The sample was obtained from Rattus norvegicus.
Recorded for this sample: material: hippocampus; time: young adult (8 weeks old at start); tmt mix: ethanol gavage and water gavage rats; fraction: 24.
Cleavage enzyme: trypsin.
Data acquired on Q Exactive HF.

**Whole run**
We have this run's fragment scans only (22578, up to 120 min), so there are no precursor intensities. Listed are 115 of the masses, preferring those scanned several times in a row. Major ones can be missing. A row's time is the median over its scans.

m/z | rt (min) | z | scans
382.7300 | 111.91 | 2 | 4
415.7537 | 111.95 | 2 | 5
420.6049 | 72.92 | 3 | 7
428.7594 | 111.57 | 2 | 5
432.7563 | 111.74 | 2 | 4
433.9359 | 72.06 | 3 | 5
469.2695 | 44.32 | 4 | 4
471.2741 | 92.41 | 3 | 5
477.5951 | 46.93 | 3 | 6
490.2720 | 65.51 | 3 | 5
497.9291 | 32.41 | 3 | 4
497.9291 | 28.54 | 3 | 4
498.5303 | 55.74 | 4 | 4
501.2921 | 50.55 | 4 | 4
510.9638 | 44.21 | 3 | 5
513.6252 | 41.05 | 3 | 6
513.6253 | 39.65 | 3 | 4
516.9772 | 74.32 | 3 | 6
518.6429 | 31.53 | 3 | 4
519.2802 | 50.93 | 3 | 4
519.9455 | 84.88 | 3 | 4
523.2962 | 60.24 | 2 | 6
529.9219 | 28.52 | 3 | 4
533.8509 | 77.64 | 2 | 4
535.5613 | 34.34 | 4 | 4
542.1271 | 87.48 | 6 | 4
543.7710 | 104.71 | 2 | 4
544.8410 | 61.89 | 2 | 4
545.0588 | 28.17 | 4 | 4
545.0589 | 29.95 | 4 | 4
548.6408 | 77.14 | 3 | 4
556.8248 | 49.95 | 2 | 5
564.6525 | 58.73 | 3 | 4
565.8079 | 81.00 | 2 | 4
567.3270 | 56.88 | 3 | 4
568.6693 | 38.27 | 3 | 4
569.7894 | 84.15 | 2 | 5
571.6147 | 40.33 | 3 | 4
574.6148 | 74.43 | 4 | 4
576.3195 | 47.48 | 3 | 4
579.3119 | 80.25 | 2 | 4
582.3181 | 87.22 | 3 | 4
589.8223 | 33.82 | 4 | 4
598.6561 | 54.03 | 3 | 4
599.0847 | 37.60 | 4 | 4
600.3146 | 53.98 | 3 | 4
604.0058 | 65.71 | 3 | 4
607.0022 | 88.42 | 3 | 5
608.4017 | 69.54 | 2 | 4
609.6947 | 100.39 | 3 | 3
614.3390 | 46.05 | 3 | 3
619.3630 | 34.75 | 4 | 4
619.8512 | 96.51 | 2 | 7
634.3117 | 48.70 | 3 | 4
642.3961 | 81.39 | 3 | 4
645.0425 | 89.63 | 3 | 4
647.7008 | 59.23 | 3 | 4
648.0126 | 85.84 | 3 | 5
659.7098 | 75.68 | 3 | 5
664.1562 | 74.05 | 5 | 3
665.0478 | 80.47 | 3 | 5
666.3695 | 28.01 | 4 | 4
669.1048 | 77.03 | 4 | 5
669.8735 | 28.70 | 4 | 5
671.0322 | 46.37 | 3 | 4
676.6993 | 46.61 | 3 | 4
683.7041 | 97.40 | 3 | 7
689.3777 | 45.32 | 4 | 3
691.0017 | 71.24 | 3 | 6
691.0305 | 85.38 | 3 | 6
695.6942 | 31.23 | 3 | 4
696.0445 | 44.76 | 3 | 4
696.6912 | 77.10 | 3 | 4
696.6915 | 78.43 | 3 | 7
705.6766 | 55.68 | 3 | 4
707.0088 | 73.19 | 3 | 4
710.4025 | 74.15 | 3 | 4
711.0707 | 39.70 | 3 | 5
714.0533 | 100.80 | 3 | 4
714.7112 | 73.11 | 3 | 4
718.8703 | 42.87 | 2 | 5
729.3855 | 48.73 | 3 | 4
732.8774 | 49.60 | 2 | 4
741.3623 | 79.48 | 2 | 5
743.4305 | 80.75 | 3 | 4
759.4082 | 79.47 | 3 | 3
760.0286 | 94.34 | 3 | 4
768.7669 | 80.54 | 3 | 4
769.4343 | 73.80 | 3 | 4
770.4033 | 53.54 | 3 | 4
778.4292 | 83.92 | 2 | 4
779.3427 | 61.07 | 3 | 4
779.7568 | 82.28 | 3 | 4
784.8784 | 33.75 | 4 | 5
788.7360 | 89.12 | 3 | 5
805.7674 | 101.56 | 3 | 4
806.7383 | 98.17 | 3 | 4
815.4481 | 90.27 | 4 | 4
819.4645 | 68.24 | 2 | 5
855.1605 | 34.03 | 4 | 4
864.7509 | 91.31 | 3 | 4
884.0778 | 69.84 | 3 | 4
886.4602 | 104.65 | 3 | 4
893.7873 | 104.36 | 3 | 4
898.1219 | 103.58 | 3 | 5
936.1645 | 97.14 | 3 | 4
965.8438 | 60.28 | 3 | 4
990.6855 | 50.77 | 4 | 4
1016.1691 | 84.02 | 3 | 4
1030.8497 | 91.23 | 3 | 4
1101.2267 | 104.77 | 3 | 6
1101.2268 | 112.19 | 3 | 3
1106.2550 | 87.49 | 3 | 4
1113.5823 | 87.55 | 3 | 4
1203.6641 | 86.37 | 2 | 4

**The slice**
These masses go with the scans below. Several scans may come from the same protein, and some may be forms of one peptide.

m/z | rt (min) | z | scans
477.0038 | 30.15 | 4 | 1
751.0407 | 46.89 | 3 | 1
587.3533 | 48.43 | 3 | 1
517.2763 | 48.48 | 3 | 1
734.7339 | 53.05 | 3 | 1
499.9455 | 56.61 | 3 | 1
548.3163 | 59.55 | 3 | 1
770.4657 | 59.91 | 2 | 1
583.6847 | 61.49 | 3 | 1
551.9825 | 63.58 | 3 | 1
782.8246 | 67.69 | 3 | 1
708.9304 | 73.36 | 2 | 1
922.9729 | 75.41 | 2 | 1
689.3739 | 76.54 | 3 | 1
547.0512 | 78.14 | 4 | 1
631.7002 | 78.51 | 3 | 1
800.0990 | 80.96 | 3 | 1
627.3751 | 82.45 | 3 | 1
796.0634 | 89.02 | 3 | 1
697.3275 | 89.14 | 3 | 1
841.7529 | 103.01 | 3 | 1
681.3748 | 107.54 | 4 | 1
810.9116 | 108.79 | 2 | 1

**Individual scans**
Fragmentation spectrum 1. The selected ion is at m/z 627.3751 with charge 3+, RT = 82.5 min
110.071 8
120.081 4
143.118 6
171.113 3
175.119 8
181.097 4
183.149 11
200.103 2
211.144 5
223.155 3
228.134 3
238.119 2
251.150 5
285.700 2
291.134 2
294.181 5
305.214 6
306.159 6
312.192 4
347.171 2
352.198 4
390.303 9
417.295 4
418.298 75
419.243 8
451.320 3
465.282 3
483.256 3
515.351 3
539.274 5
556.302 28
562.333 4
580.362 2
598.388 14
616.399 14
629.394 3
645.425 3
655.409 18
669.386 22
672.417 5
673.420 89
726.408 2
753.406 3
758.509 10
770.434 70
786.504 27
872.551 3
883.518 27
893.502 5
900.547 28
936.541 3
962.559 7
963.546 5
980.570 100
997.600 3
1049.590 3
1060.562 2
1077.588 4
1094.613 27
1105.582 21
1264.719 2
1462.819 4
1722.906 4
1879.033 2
Ranked matches:
- (tmtpro)-LPTGINPLTLHIMR - very high, 99%
Protein: WD repeat-containing protein 44 (Wdr44, A0A0G2K7S6)
Fragment matches:
* 110.071 = imm(H)
* 143.118 = internal GI-CO
* 171.113 = internal GI
* 175.119 = y1
* 183.149 = internal PL-CO
* 211.144 = internal PL
* 223.155 = internal LH-CO
* 228.134 = internal IN
* 251.150 = internal LH
* 294.181 = internal PLT-H2O
* 305.214 = intact tag
* 306.159 = y2
* 312.192 = internal PLT
* 352.198 = internal TLH
* 390.303 = a1
* 418.298 = b1
* 419.243 = y3
* 465.282 = internal LTLH
* 483.256 = internal PTGIN
* 515.351 = b2
* 539.274 = y4-NH3
* 556.302 = y4
* 562.333 = internal PLTLH
* 598.388 = b3-H2O
* 616.399 = b3
* 645.425 = a4
* 655.409 = b4-H2O
* 669.386 = y5
* 673.420 = b4
* 753.406 = y6-NH3
* 758.509 = a5
* 770.434 = y6
* 786.504 = b5
* 872.551 = a6
* 883.518 = y7
* 900.547 = b6
* 962.559 = y8-H2O
* 963.546 = y8-NH3
* 980.570 = y8
* 997.600 = b7
* 1077.588 = y9-NH3
* 1094.613 = y9
* 1264.719 = y11
* 1462.819 = y13

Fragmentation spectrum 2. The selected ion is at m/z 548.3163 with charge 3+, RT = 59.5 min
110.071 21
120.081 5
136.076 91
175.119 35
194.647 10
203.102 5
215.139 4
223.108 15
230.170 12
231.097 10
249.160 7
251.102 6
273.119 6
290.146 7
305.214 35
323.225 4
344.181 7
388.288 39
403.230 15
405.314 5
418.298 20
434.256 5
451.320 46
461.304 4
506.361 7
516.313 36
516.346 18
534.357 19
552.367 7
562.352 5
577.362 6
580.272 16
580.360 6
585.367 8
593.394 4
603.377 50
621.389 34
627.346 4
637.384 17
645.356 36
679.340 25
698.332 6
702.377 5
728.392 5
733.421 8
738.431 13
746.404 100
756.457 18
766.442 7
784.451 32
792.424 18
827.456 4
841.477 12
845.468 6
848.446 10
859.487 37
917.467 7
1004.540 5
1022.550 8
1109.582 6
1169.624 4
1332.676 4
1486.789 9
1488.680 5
Ranked matches:
- K(tmtpro)TSYLTELIDR - very high, 98%
Protein: Serine/threonine-protein kinase 24 (Stk24, B0LT89)
Fragment matches:
* 136.076 = imm(Y)
* 175.119 = y1
* 203.102 = internal TE-CO
* 215.139 = internal LT
* 223.108 = internal SY-CO
* 231.097 = internal TE
* 251.102 = internal SY
* 273.119 = y2-NH3
* 290.146 = y2
* 305.214 = intact tag
* 344.181 = internal LTE
* 403.230 = y3
* 405.314 = a1
* 506.361 = a2
* 516.313 = y4
* 516.346 = b2-H2O
* 534.357 = b2
* 593.394 = a3
* 603.377 = b3-H2O
* 621.389 = b3
* 627.346 = y5-H2O
* 645.356 = y5
* 728.392 = y6-H2O
* 746.404 = y6
* 756.457 = a4
* 766.442 = b4-H2O
* 784.451 = b4
* 841.477 = y7-H2O
* 859.487 = y7
* 1004.540 = y8-H2O
* 1022.550 = y8
* 1109.582 = y9

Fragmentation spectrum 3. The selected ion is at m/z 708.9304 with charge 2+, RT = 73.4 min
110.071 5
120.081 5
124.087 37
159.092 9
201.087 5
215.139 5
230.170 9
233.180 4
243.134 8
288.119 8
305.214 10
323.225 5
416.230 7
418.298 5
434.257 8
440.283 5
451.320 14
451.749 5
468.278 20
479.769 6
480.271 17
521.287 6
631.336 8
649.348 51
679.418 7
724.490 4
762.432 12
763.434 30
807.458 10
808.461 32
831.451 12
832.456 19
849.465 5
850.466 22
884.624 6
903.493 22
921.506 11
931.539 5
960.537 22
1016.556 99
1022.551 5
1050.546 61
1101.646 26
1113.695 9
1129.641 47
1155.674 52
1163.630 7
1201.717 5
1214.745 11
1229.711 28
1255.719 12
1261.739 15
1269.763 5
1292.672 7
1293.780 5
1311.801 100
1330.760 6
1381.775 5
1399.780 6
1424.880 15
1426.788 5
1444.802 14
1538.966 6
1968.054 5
Ranked matches:
- (tmtpro)-LLC(cam)GFAK(tmtpro) - high, 85%
Protein: VPS8 subunit of CORVET complex (Vps8, A0A8I5XWN5)
Fragment matches:
* 120.081 = imm(F)
* 305.214 = intact tag
* 418.298 = b1
* 451.320 = y1

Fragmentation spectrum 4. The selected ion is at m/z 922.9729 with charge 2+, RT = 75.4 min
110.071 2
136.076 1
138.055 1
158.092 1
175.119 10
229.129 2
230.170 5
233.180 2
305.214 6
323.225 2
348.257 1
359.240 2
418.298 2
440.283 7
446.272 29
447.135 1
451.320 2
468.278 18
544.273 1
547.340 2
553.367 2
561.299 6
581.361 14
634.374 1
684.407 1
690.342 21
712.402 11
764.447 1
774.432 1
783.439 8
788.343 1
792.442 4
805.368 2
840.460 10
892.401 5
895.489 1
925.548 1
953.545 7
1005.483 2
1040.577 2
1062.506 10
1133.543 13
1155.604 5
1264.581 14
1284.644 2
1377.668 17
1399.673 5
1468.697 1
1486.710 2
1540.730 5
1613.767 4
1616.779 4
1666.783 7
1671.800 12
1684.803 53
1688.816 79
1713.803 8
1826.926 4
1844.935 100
Ranked matches:
- (tmtpro)-YLMAGISDEDSLAR - very high, 99%
Protein: Phosphoinositide phospholipase C (Plch2, A0A8I6GE85)
Fragment matches:
* 136.076 = imm(Y)
* 158.092 = y1-NH3
* 175.119 = y1
* 229.129 = y2-NH3
* 305.214 = intact tag
* 359.240 = y3
* 440.283 = a1
* 446.272 = y4
* 447.135 = internal SDED
* 468.278 = b1
* 544.273 = y5-NH3
* 553.367 = a2
* 561.299 = y5
* 581.361 = b2
* 684.407 = a3
* 690.342 = y6
* 712.402 = b3
* 783.439 = b4
* 788.343 = y7-NH3
* 805.368 = y7
* 840.460 = b5
* 892.401 = y8
* 925.548 = a6
* 953.545 = b6
* 1005.483 = y9
* 1040.577 = b7
* 1062.506 = y10
* 1133.543 = y11
* 1155.604 = b8
* 1264.581 = y12
* 1284.644 = b9
* 1377.668 = y13
* 1399.673 = b10
* 1468.697 = b11-H2O
* 1486.710 = b11
* 1844.935 = precursor

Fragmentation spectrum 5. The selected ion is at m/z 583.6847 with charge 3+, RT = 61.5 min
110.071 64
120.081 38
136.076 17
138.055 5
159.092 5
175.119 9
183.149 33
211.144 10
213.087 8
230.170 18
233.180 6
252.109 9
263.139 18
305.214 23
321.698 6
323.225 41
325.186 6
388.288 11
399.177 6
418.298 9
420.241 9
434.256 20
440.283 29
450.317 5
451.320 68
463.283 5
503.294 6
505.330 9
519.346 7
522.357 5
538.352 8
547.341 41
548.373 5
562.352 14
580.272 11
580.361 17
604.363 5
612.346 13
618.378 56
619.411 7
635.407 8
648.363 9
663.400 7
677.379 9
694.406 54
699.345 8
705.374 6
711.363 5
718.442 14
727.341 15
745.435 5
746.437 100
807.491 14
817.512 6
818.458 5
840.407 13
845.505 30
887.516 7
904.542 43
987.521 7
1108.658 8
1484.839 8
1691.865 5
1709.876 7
Ranked matches:
- (tmtpro)-ELAQVPINEK(tmtpro) - very high, 99%
Protein: Phosphodiesterase (Pde8a, Q76KC6)
Fragment matches:
* 183.149 = internal PI-CO
* 211.144 = internal PI
* 305.214 = intact tag
* 325.186 = internal QVP
* 434.256 = b1
* 451.320 = y1
* 519.346 = a2
* 547.341 = b2
* 562.352 = y2-H2O
* 580.361 = y2
* 618.378 = b3
* 677.379 = y3-NH3
* 694.406 = y3
* 718.442 = a4
* 746.437 = b4
* 807.491 = y4
* 817.512 = a5
* 845.505 = b5
* 887.516 = y5-NH3
* 904.542 = y5

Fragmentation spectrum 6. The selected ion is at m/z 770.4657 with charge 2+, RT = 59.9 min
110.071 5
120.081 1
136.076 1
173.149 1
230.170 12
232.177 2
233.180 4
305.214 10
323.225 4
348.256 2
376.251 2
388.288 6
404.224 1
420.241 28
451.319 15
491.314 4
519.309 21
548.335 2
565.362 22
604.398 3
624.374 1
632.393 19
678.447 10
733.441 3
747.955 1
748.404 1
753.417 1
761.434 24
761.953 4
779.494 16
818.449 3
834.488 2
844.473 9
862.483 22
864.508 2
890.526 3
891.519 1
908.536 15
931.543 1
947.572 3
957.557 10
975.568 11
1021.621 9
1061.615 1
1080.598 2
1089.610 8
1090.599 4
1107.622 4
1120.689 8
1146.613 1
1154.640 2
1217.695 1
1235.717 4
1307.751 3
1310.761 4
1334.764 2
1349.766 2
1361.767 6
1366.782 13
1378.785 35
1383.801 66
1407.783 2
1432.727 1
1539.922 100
Ranked matches:
- (tmtpro)-DVIETINK(tmtpro) - very high, 99%
Protein: Phosphoinositide phospholipase C (Plch2, A0A8I6GE85)
Fragment matches:
* 305.214 = intact tag
* 420.241 = b1
* 451.319 = y1
* 491.314 = a2
* 519.309 = b2
* 548.335 = y2-NH3
* 565.362 = y2
* 604.398 = a3
* 632.393 = b3
* 678.447 = y3
* 733.441 = a4
* 761.434 = b4
* 761.953 = precursor-NH3²⁺
* 779.494 = y4
* 834.488 = a5
* 844.473 = b5-H2O
* 862.483 = b5
* 890.526 = y5-H2O
* 908.536 = y5
* 947.572 = a6
* 957.557 = b6-H2O
* 975.568 = b6
* 1021.621 = y6
* 1061.615 = a7
* 1089.610 = b7
* 1120.689 = y7
* 1539.922 = precursor

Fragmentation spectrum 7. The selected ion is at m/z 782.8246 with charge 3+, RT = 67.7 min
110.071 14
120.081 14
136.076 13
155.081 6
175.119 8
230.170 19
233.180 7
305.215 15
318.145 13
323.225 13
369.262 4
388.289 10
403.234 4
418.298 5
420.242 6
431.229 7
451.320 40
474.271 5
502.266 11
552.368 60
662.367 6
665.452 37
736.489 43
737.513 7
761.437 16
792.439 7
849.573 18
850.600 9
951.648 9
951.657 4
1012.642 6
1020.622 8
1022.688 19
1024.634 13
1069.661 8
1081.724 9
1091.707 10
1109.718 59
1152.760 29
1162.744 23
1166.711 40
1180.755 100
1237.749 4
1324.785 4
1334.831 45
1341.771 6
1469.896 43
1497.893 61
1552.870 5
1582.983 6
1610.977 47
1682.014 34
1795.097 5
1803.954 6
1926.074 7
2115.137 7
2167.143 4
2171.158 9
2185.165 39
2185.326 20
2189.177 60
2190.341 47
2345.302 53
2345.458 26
Ranked matches:
- (tmtpro)-K(tmtpro)LTASAPGYLAITK(tmtpro) - very high, 99%
Protein: Carboxypeptidase E (Cpe, P15087)
Fragment matches:
* 136.076 = imm(Y)
* 155.081 = internal PG
* 305.215 = intact tag
* 318.145 = internal PGY
* 369.262 = b1²⁺
* 431.229 = internal PGYL
* 451.320 = y1
* 502.266 = internal PGYLA
* 552.368 = y2
* 665.452 = y3
* 736.489 = y4
* 737.513 = b1
* 849.573 = y5
* 850.600 = b2
* 951.648 = b3
* 1012.642 = y6
* 1022.688 = b4
* 1069.661 = y7
* 1081.724 = a5
* 1091.707 = b5-H2O
* 1109.718 = b5
* 1152.760 = a6
* 1162.744 = b6-H2O
* 1166.711 = y8
* 1180.755 = b6
* 1237.749 = y9
* 1324.785 = y10
* 1334.831 = b8
* 1469.896 = a9
* 1497.893 = b9
* 1582.983 = a10
* 1610.977 = b10
* 1682.014 = b11
* 1795.097 = b12

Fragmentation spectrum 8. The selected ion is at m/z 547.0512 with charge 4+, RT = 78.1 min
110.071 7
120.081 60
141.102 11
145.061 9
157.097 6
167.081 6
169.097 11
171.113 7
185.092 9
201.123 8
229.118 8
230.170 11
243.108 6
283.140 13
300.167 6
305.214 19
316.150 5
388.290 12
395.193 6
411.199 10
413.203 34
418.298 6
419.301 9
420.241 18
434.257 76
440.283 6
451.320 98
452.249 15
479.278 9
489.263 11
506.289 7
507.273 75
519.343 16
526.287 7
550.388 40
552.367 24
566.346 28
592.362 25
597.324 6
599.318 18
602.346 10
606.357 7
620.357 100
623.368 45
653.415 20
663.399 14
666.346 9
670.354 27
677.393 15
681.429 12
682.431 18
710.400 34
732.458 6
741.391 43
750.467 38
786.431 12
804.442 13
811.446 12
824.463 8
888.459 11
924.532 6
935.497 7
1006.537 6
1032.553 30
Ranked matches:
- (tmtpro)-DSLPSLDLASATSGDK(tmtpro) - very high, 99%
Protein: WD repeat-containing protein 44 (Wdr44, A0A0G2K7S6)
Fragment matches:
* 145.061 = internal SG
* 157.097 = internal PS-CO
* 167.081 = internal PS-H2O
* 185.092 = internal PS
* 201.123 = internal SL
* 229.118 = internal LD
* 305.214 = intact tag
* 316.150 = internal SLD
* 413.203 = internal PSLD
* 420.241 = b1
* 451.320 = y1
* 479.278 = a2
* 489.263 = b2-H2O
* 507.273 = b2
* 526.287 = internal PSLDL
* 566.346 = y2
* 592.362 = a3
* 597.324 = internal PSLDLA
* 602.346 = b3-H2O
* 620.357 = b3
* 623.368 = y3
* 710.400 = y4
* 786.431 = b5-H2O
* 804.442 = b5
* 811.446 = y5
* 1032.553 = b7

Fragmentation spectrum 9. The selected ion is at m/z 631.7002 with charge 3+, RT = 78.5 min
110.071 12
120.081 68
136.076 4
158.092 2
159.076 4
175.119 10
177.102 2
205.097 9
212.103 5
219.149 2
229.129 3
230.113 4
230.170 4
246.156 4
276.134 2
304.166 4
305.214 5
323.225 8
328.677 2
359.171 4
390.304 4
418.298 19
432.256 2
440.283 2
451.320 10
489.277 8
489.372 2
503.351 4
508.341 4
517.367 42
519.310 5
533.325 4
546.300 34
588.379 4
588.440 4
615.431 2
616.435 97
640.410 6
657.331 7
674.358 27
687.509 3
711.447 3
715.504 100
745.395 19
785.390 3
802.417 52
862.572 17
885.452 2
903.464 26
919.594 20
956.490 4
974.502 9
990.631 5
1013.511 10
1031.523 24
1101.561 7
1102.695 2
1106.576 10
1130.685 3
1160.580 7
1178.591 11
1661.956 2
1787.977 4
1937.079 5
Ranked matches:
- (tmtpro)-LVVVFGATGAQGGSVAR - very high, 99%
Protein: NmrA-like family domain-containing protein 1 (RGD1311451_predicted, A6K4R6)
Fragment matches:
* 120.081 = imm(F)
* 158.092 = y1-NH3
* 159.076 = internal TG
* 175.119 = y1
* 177.102 = internal FG-CO
* 205.097 = internal FG
* 212.103 = internal GAT-H2O
* 229.129 = y2-NH3
* 230.113 = internal GAT
* 246.156 = y2
* 276.134 = internal FGA
* 304.166 = internal VFG
* 305.214 = intact tag
* 328.677 = y7-H2O²⁺
* 390.304 = a1
* 418.298 = b1
* 432.256 = y4
* 489.277 = y5
* 489.372 = a2
* 517.367 = b2
* 546.300 = y6
* 588.440 = a3
* 616.435 = b3
* 657.331 = y7-NH3
* 674.358 = y7
* 687.509 = a4
* 715.504 = b4
* 745.395 = y8
* 785.390 = y9-NH3
* 802.417 = y9
* 862.572 = b5
* 885.452 = y10-H2O
* 903.464 = y10
* 919.594 = b6
* 956.490 = y11-H2O
* 974.502 = y11
* 990.631 = b7
* 1013.511 = y12-H2O
* 1031.523 = y12
* 1130.685 = b9-H2O
* 1160.580 = y13-H2O
* 1178.591 = y13

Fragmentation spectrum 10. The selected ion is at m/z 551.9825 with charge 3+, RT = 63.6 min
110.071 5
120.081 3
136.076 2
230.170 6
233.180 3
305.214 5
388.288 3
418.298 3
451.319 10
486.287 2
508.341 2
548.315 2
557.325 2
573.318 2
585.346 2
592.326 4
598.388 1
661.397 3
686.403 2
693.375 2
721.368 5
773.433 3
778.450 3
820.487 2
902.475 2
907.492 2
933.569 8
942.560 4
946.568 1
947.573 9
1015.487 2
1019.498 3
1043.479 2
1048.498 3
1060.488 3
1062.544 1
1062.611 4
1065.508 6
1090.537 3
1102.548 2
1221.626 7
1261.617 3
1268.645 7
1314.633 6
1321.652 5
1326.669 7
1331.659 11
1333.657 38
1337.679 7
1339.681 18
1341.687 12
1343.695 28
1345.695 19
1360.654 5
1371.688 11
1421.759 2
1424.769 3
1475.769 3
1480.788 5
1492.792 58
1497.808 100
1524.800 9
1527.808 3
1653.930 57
Ranked matches: none found

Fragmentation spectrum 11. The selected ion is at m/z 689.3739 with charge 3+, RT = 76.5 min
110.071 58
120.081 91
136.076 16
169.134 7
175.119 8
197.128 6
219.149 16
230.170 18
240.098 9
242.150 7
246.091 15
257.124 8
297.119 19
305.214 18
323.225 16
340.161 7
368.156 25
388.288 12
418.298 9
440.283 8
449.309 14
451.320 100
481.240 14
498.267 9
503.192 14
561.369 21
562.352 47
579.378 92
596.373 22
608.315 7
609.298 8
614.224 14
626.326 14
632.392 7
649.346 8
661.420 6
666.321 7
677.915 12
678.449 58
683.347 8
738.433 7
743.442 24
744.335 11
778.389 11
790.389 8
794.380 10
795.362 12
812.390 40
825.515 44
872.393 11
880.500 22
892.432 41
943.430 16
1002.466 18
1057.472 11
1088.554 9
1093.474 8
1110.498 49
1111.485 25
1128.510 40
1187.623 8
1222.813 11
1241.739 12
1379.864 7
Ranked matches:
- QQGALQGEMNALFVQK(tmtpro) - very high, 99%
Protein: Phosphoinositide phospholipase C (Plch2, A0A8I6GE85)
Fragment matches:
* 120.081 = imm(F)
* 240.098 = b2-NH3
* 242.150 = internal LQ
* 246.091 = internal MN
* 257.124 = b2
* 297.119 = b3-NH3
* 305.214 = intact tag
* 368.156 = b4-NH3
* 451.320 = y1
* 481.240 = b5-NH3
* 498.267 = b5
* 561.369 = y2-H2O
* 579.378 = y2
* 608.315 = b6-H2O
* 609.298 = b6-NH3
* 626.326 = b6
* 661.420 = y3-NH3
* 666.321 = b7-NH3
* 678.449 = y3
* 683.347 = b7
* 794.380 = b8-H2O
* 795.362 = b8-NH3
* 812.390 = b8
* 825.515 = y4
* 943.430 = b9
* 1057.472 = b10
* 1110.498 = b11-H2O
* 1111.485 = b11-NH3
* 1128.510 = b11

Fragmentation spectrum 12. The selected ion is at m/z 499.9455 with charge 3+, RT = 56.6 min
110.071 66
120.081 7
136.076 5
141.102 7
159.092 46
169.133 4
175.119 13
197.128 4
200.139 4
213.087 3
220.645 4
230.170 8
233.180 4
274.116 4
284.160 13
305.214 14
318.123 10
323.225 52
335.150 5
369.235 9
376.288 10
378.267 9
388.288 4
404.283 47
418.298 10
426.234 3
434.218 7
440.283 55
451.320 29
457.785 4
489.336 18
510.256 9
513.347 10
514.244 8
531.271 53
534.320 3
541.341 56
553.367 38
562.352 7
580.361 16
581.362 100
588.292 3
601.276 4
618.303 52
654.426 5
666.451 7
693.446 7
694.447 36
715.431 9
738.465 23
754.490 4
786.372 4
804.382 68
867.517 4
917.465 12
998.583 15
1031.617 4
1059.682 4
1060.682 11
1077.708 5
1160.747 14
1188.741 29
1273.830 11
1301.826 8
Ranked matches:
- (tmtpro)-YIIWSPVC(cam)R - very high, 98%
Protein: Glutathione peroxidase 1 (Gpx1, P04041)
Fragment matches:
* 136.076 = imm(Y)
* 159.092 = imm(W)
* 169.133 = internal PV-CO
* 175.119 = y1
* 197.128 = internal PV
* 274.116 = internal WS
* 284.160 = internal SPV
* 305.214 = intact tag
* 318.123 = y2-NH3
* 335.150 = y2
* 434.218 = y3
* 440.283 = a1
* 514.244 = y4-NH3
* 531.271 = y4
* 553.367 = a2
* 581.362 = b2
* 601.276 = y5-NH3
* 618.303 = y5
* 666.451 = a3
* 694.447 = b3
* 786.372 = y6-H2O
* 804.382 = y6
* 917.465 = y7

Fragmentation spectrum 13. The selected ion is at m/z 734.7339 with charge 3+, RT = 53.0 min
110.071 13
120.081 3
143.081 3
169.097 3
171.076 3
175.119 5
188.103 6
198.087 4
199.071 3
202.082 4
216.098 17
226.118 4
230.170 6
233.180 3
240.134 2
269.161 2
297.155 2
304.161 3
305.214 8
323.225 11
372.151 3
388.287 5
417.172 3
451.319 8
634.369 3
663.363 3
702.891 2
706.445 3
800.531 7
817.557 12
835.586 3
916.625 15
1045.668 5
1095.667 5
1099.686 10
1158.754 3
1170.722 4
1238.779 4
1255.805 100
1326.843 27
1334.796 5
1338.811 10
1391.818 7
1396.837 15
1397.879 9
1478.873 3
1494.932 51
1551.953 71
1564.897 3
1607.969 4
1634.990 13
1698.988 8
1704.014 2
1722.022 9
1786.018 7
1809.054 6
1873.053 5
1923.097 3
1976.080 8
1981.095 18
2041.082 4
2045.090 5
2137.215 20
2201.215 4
Ranked matches: unassigned

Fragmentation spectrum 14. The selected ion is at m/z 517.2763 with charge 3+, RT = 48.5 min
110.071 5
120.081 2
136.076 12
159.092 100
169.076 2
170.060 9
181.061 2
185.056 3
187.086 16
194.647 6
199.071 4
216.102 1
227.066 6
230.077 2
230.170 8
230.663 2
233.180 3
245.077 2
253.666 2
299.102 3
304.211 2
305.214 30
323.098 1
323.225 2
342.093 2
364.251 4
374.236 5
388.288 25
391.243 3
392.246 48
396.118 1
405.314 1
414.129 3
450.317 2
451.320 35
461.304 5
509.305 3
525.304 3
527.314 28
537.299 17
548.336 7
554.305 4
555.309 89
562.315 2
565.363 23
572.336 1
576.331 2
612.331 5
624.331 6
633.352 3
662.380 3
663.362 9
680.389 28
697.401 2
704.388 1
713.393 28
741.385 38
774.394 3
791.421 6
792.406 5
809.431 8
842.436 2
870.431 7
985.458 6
Ranked matches:
- (tmtpro)-SYWEDNK(tmtpro) - very high, 99%
Protein: Carboxypeptidase E (Cpe, P15087)
Fragment matches:
* 136.076 = imm(Y)
* 159.092 = imm(W)
* 227.066 = internal ED-H2O
* 230.077 = internal DN
* 245.077 = internal ED
* 305.214 = intact tag
* 364.251 = a1
* 392.246 = b1
* 451.320 = y1
* 527.314 = a2
* 537.299 = b2-H2O
* 548.336 = y2-NH3
* 555.309 = b2
* 565.363 = y2
* 662.380 = y3-H2O
* 663.362 = y3-NH3
* 680.389 = y3
* 713.393 = a3
* 741.385 = b3
* 791.421 = y4-H2O
* 792.406 = y4-NH3
* 809.431 = y4
* 842.436 = a4
* 870.431 = b4
* 985.458 = b5

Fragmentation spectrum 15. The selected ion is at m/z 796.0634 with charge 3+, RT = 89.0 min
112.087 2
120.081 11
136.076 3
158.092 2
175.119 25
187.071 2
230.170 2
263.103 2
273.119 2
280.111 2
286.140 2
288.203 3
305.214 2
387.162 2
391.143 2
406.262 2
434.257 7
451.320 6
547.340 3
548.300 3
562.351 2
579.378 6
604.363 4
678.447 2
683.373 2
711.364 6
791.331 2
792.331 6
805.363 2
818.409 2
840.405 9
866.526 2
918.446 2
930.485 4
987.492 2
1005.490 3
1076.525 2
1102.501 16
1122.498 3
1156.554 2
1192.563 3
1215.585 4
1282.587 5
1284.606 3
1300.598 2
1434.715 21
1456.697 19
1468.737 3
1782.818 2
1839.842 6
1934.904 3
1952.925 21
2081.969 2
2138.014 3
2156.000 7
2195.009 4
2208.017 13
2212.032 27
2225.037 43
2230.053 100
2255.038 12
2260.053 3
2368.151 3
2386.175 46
Ranked matches: none found

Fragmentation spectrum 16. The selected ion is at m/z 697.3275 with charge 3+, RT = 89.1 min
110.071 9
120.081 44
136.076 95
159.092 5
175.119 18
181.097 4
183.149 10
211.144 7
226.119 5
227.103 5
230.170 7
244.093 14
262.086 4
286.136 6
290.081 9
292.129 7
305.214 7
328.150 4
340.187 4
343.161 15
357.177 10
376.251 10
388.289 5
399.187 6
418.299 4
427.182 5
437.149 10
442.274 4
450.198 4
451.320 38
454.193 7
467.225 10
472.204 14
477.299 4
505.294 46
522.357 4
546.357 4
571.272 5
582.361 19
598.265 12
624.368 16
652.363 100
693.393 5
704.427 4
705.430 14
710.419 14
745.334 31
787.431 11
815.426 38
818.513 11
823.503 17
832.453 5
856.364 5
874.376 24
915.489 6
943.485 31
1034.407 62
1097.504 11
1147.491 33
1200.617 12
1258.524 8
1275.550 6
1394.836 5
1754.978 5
Ranked matches:
- (tmtpro)-AEFYQIC(cam)EFMYER - very high, 99%
Protein: VPS8 subunit of CORVET complex (Vps8, A0A8I5XWN5)
Fragment matches:
* 120.081 = imm(F)
* 136.076 = imm(Y)
* 175.119 = y1
* 262.086 = internal C(cam)E-CO
* 290.081 = internal C(cam)E
* 292.129 = internal YQ
* 305.214 = intact tag
* 376.251 = b1
* 437.149 = internal C(cam)EF
* 450.198 = y3-NH3
* 467.225 = y3
* 477.299 = a2
* 505.294 = b2
* 598.265 = y4
* 624.368 = a3
* 652.363 = b3
* 745.334 = y5
* 787.431 = a4
* 815.426 = b4
* 856.364 = y6-H2O
* 874.376 = y6
* 915.489 = a5
* 943.485 = b5
* 1034.407 = y7
* 1147.491 = y8
* 1258.524 = y9-NH3
* 1275.550 = y9

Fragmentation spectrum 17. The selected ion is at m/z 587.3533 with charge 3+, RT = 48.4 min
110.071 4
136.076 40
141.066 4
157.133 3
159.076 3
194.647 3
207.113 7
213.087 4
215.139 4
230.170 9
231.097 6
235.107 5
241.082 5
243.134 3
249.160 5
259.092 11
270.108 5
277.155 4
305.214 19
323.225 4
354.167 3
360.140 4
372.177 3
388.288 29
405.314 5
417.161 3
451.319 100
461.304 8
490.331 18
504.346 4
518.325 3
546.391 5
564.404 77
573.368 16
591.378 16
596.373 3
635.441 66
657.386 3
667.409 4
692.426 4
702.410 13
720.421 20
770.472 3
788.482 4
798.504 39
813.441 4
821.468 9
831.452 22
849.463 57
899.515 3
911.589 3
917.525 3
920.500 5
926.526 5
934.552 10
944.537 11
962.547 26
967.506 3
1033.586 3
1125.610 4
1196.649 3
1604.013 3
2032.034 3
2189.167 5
Ranked matches:
- K(tmtpro)GTEELYAIK(tmtpro) - very high, 98%
Protein: Protein kinase C alpha type (Prkca, P05696)
Fragment matches:
* 136.076 = imm(Y)
* 141.066 = internal GT-H2O
* 159.076 = internal GT
* 207.113 = internal YA-CO
* 213.087 = internal TE-H2O
* 215.139 = internal EL-CO
* 231.097 = internal TE
* 235.107 = internal YA
* 241.082 = internal EE-H2O
* 243.134 = internal EL
* 249.160 = internal LY-CO
* 259.092 = internal EE
* 277.155 = internal LY
* 305.214 = intact tag
* 354.167 = internal EEL-H2O
* 360.140 = internal TEE
* 372.177 = internal EEL
* 405.314 = a1
* 417.161 = internal GTEE
* 451.319 = y1
* 490.331 = b2
* 546.391 = y2-H2O
* 564.404 = y2
* 573.368 = b3-H2O
* 591.378 = b3
* 635.441 = y3
* 692.426 = a4
* 702.410 = b4-H2O
* 720.421 = b4
* 798.504 = y4
* 821.468 = a5
* 831.452 = b5-H2O
* 849.463 = b5
* 911.589 = y5
* 934.552 = a6
* 944.537 = b6-H2O
* 962.547 = b6
* 1125.610 = b7
* 1196.649 = b8

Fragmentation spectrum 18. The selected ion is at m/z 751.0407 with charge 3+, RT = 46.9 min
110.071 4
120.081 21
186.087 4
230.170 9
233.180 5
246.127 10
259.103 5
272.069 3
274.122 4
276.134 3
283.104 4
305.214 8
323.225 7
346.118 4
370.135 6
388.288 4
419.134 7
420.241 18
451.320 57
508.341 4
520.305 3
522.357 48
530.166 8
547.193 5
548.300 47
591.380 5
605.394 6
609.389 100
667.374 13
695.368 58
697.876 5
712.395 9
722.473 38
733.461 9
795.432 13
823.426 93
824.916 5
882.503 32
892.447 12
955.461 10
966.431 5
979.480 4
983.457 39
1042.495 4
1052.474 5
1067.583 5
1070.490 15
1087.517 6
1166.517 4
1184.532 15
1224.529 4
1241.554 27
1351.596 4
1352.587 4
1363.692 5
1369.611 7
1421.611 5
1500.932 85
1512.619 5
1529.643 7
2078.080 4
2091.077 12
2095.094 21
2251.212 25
Ranked matches:
- (tmtpro)-DQFQC(cam)SNGQC(cam)LSAK(tmtpro) - very high, 99%
Protein: LDL receptor related protein 1B (Lrp1b, F1M443)
Fragment matches:
* 120.081 = imm(F)
* 186.087 = internal GQ
* 246.127 = internal C(cam)L-CO
* 259.103 = internal SNG
* 274.122 = internal C(cam)L
* 276.134 = internal QF
* 305.214 = intact tag
* 346.118 = internal GQC(cam)
* 419.134 = internal C(cam)SNG
* 420.241 = b1
* 451.320 = y1
* 520.305 = a2
* 522.357 = y2
* 548.300 = b2
* 591.380 = y3-H2O
* 609.389 = y3
* 667.374 = a3
* 695.368 = b3
* 722.473 = y4
* 795.432 = a4
* 823.426 = b4
* 882.503 = y5
* 955.461 = a5
* 966.431 = b5-NH3
* 983.457 = b5
* 1042.495 = a6
* 1052.474 = b6-H2O
* 1067.583 = y7
* 1070.490 = b6
* 1166.517 = b7-H2O
* 1184.532 = b7
* 1224.529 = b8-NH3
* 1241.554 = b8
* 1351.596 = b9-H2O
* 1352.587 = b9-NH3
* 1369.611 = b9
* 1512.619 = b10-NH3
* 1529.643 = b10

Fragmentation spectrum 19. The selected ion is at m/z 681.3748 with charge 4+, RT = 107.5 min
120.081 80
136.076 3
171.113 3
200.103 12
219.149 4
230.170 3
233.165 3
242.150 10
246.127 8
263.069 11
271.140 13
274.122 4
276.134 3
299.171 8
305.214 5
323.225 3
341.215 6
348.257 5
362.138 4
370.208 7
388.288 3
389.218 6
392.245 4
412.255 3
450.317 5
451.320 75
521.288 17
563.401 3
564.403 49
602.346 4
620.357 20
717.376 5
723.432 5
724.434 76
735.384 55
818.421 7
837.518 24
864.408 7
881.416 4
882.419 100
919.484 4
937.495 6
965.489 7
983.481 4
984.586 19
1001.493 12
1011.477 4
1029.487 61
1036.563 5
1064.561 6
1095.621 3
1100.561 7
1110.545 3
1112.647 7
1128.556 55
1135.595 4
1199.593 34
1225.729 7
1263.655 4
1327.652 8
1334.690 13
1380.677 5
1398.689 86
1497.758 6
Ranked matches:
- (tmtpro)-SEVDM(ox)FVAQAVLQFLC(cam)LK(tmtpro) - very high, 99%
Protein: Sad1 and UNC84 domain containing 1 (Get4, A0A8I6A965)
Fragment matches:
* 120.081 = imm(F)
* 171.113 = internal VA
* 200.103 = internal AQ
* 242.150 = internal LQ
* 246.127 = internal LC(cam)-CO
* 263.069 = internal DM(ox)
* 271.140 = internal AQA
* 274.122 = internal LC(cam)
* 276.134 = internal QF
* 299.171 = internal VAQ
* 305.214 = intact tag
* 341.215 = internal VLQ
* 362.138 = internal VDM(ox)
* 370.208 = internal VAQA
* 389.218 = internal LQF
* 392.245 = b1
* 412.255 = internal QAVL
* 451.320 = y1
* 521.288 = b2
* 564.403 = y2
* 602.346 = b3-H2O
* 620.357 = b3
* 717.376 = b4-H2O
* 724.434 = y3
* 735.384 = b4
* 818.421 = b5-CH4SO
* 837.518 = y4
* 864.408 = b5-H2O
* 882.419 = b5
* 965.489 = b6-CH4SO
* 984.586 = y5
* 1001.493 = a6
* 1011.477 = b6-H2O
* 1029.487 = b6
* 1064.561 = b7-CH4SO
* 1095.621 = y6-NH3
* 1100.561 = a7
* 1110.545 = b7-H2O
* 1112.647 = y6
* 1128.556 = b7
* 1135.595 = b8-CH4SO
* 1199.593 = b8
* 1225.729 = y7
* 1263.655 = b9-CH4SO
* 1327.652 = b9
* 1334.690 = b10-CH4SO
* 1380.677 = b10-H2O
* 1398.689 = b10
* 1497.758 = b11

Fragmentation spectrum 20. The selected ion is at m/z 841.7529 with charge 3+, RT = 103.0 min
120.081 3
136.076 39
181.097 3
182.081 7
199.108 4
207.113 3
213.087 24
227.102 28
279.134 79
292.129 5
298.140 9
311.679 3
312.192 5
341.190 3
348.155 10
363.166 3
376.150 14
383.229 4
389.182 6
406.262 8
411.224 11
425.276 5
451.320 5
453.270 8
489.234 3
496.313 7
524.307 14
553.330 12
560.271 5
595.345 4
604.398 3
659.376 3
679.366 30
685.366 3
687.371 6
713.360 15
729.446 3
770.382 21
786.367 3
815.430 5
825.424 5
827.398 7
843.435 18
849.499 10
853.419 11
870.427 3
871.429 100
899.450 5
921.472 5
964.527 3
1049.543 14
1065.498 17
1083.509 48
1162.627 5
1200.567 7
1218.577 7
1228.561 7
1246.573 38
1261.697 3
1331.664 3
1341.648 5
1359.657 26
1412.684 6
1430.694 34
Ranked matches:
- (tmtpro)-TFC(cam)GTPDYIAPEIIAYQPY - very high, 99%
Protein: Protein kinase C alpha type (Prkca, P05696) (or a close relative)
Fragment matches:
* 120.081 = imm(F)
* 136.076 = imm(Y)
* 181.097 = internal TP-H2O
* 182.081 = y1
* 199.108 = internal TP
* 213.087 = internal PD
* 227.102 = internal PE
* 279.134 = y2
* 292.129 = internal YQ
* 298.140 = internal APE
* 363.166 = internal AYQ
* 376.150 = internal PDY
* 389.182 = y3-H2O
* 406.262 = b1
* 411.224 = internal IAPE
* 453.270 = internal PEII
* 489.234 = internal PDYI
* 524.307 = internal PEIIA
* 553.330 = b2
* 560.271 = internal PDYIA
* 685.366 = a3
* 687.371 = internal PEIIAY
* 713.360 = b3
* 770.382 = b4
* 843.435 = a5
* 853.419 = b5-H2O
* 871.429 = b5
* 1065.498 = b7-H2O
* 1083.509 = b7
* 1218.577 = a8
* 1228.561 = b8-H2O
* 1246.573 = b8
* 1331.664 = a9
* 1341.648 = b9-H2O
* 1359.657 = b9
* 1412.684 = b10-H2O
* 1430.694 = b10

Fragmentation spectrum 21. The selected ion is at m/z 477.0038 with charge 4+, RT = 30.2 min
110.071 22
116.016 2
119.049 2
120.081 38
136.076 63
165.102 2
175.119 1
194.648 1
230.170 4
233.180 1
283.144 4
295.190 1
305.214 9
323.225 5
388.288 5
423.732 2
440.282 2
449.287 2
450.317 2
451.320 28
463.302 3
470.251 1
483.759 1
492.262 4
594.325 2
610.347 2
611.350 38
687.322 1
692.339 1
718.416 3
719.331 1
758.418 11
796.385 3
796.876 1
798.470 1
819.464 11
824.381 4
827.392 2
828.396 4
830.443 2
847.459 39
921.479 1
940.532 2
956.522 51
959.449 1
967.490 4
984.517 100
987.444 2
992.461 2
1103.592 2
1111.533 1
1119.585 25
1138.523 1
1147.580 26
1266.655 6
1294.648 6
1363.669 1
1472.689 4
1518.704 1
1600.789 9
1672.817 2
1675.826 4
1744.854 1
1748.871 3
Ranked matches:
- (tmtpro)-QREEHYFC(cam)K(tmtpro) - very high, 99%
Protein: Mono-ADP ribosylhydrolase 1 (Macrod1, A0A8I6AN55)
Fragment matches:
* 110.071 = imm(H)
* 120.081 = imm(F)
* 136.076 = imm(Y)
* 295.190 = b2²⁺
* 305.214 = intact tag
* 451.320 = y1
* 483.759 = b5-H2O²⁺
* 594.325 = y2-NH3
* 611.350 = y2
* 718.416 = b3
* 719.331 = b8-NH3²⁺
* 758.418 = y3
* 819.464 = a4
* 847.459 = b4
* 921.479 = y4
* 956.522 = a5
* 967.490 = b5-NH3
* 984.517 = b5
* 1119.585 = a6
* 1147.580 = b6
* 1266.655 = a7
* 1294.648 = b7

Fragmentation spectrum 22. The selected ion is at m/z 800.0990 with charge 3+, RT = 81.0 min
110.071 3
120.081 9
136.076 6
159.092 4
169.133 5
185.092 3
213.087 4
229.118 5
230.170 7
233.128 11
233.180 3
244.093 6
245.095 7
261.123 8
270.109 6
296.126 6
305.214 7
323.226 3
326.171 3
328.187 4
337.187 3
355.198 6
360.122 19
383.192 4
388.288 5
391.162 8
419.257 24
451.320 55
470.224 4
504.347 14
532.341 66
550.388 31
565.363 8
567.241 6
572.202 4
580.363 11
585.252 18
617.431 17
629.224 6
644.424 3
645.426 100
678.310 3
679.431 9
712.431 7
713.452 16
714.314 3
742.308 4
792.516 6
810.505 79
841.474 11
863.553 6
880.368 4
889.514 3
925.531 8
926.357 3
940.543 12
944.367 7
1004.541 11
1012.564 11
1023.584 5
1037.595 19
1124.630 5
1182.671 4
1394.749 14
Ranked matches:
- (tmtpro)-NLIPM(ox)DPN(deam)GLSDPYVK(tmtpro) - high, 85%
- (tmtpro)-NLIP(ox)MDPN(deam)GLSDPYVK(tmtpro) - very low, 10%
Localization is not certain.
Protein: Protein kinase C alpha type (Prkca, P05696) (or a close relative)
Fragment matches, taking the likeliest candidate:
* 136.076 = imm(Y)
* 185.092 = internal DP-CO
* 213.087 = internal DP
* 233.128 = internal PY-CO
* 245.095 = internal PM(ox)
* 261.123 = internal PY
* 270.109 = internal PN(deam)G
* 305.214 = intact tag
* 360.122 = internal PM(ox)D
* 383.192 = internal PN(deam)GL
* 419.257 = b1
* 451.320 = y1
* 470.224 = internal PN(deam)GLS
* 504.347 = a2
* 532.341 = b2
* 550.388 = y2
* 572.202 = internal PM(ox)DPN(deam)
* 585.252 = internal PN(deam)GLSD
* 617.431 = a3
* 629.224 = internal PM(ox)DPN(deam)G
* 645.426 = b3
* 713.452 = y3
* 810.505 = y4
* 889.514 = b5
* 925.531 = y5
* 940.543 = b6-CH4SO
* 1004.541 = b6
* 1012.564 = y6
* 1037.595 = b7-CH4SO
* 1182.671 = y8
* 1394.749 = y10

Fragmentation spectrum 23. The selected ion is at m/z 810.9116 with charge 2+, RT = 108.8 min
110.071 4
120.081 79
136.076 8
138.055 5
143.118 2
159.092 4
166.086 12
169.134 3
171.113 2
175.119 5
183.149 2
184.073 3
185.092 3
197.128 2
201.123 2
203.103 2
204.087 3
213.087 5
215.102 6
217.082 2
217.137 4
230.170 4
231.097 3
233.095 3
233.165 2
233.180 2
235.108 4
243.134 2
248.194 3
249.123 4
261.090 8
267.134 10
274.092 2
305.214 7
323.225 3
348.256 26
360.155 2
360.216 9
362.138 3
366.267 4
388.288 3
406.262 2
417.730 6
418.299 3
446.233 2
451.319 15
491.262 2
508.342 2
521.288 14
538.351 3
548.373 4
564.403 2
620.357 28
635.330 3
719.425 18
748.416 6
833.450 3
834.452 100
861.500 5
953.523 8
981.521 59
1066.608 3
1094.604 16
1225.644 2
Ranked matches:
- (tmtpro)-TDVVDFLMETF - very high, 99%
Protein: Dedicator of cyto-kinesis 1 (Dock1, A0ABK0LYE1)
Fragment matches:
* 120.081 = imm(F)
* 166.086 = y1
* 203.103 = internal ET-CO
* 213.087 = internal ET-H2O
* 215.102 = internal DV
* 231.097 = internal ET
* 233.095 = internal ME-CO
* 249.123 = y2-H2O
* 261.090 = internal ME
* 267.134 = y2
* 305.214 = intact tag
* 362.138 = internal MET
* 406.262 = b1
* 521.288 = b2
* 620.357 = b3
* 719.425 = b4
* 834.452 = b5
* 953.523 = a6
* 981.521 = b6
* 1066.608 = a7
* 1094.604 = b7
* 1225.644 = b8

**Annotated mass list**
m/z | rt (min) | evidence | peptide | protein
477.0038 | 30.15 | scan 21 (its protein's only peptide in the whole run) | (tmtpro)-QREEHYFC(cam)K(tmtpro) | Macrod1 (rests on one peptide)
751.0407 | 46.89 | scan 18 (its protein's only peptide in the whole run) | (tmtpro)-DQFQC(cam)SNGQC(cam)LSAK(tmtpro) | Lrp1b (rests on one peptide)
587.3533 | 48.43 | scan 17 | K(tmtpro)GTEELYAIK(tmtpro) | Prkca
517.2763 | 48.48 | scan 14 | (tmtpro)-SYWEDNK(tmtpro) | Cpe
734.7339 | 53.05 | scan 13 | unassigned | -
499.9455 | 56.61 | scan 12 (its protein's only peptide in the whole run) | (tmtpro)-YIIWSPVC(cam)R | Gpx1 (rests on one peptide)
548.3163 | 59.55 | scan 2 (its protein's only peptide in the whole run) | K(tmtpro)TSYLTELIDR | Stk24 (rests on one peptide)
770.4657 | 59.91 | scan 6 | (tmtpro)-DVIETINK(tmtpro) | Plch2
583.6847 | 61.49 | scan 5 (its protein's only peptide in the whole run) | (tmtpro)-ELAQVPINEK(tmtpro) | Pde8a (rests on one peptide)
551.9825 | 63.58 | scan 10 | unassigned | -
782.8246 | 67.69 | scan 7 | (tmtpro)-K(tmtpro)LTASAPGYLAITK(tmtpro) | Cpe
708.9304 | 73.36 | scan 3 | (tmtpro)-LLC(cam)GFAK(tmtpro) | Vps8
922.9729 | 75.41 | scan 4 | (tmtpro)-YLMAGISDEDSLAR | Plch2
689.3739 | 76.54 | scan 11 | QQGALQGEMNALFVQK(tmtpro) | Plch2
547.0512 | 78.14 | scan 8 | (tmtpro)-DSLPSLDLASATSGDK(tmtpro) | Wdr44
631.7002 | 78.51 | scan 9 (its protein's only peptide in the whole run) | (tmtpro)-LVVVFGATGAQGGSVAR | NmrA-like family domain-containing protein 1 (A6K4R6) (rests on one peptide)
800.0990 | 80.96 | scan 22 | (tmtpro)-NLIPM(ox)DPN(deam)GLSDPYVK(tmtpro) (site uncertain) | Prkca (or a close relative)
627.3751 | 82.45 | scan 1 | (tmtpro)-LPTGINPLTLHIMR | Wdr44
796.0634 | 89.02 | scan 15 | unassigned | -
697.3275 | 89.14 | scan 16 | (tmtpro)-AEFYQIC(cam)EFMYER | Vps8
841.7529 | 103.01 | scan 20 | (tmtpro)-TFC(cam)GTPDYIAPEIIAYQPY | Prkca (or a close relative)
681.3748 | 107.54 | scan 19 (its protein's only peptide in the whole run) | (tmtpro)-SEVDM(ox)FVAQAVLQFLC(cam)LK(tmtpro) | Get4 (rests on one peptide)
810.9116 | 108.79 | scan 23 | (tmtpro)-TDVVDFLMETF | Dock1

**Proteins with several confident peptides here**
- Scans 1 and 8: 2 peptides of WD repeat-containing protein 44 (Wdr44, A0A0G2K7S6). These scans cover residues 301-316 and 379-392 of its 919 residues.
- Scans 3 and 16: 2 peptides of VPS8 subunit of CORVET complex (Vps8, A0A8I5XWN5). These scans cover residues 212-218 and 901-913 of its 1431 residues.
- Scans 4, 6 and 11: 3 peptides of Phosphoinositide phospholipase C (Plch2, A0A8I6GE85). These scans cover residues 231-244, 477-484 and 1212-1227 of its 1243 residues.
- Scans 7 and 14: 2 peptides of Carboxypeptidase E (Cpe, P15087). These scans cover residues 356-362 and 420-433 of its 476 residues.
- Scans 17, 20 and 22: 3 peptides of Protein kinase C alpha type (Prkca, P05696). These scans cover residues 182-197, 359-368 and 497-515 of its 672 residues. 2 of the peptides could also come from a close relative.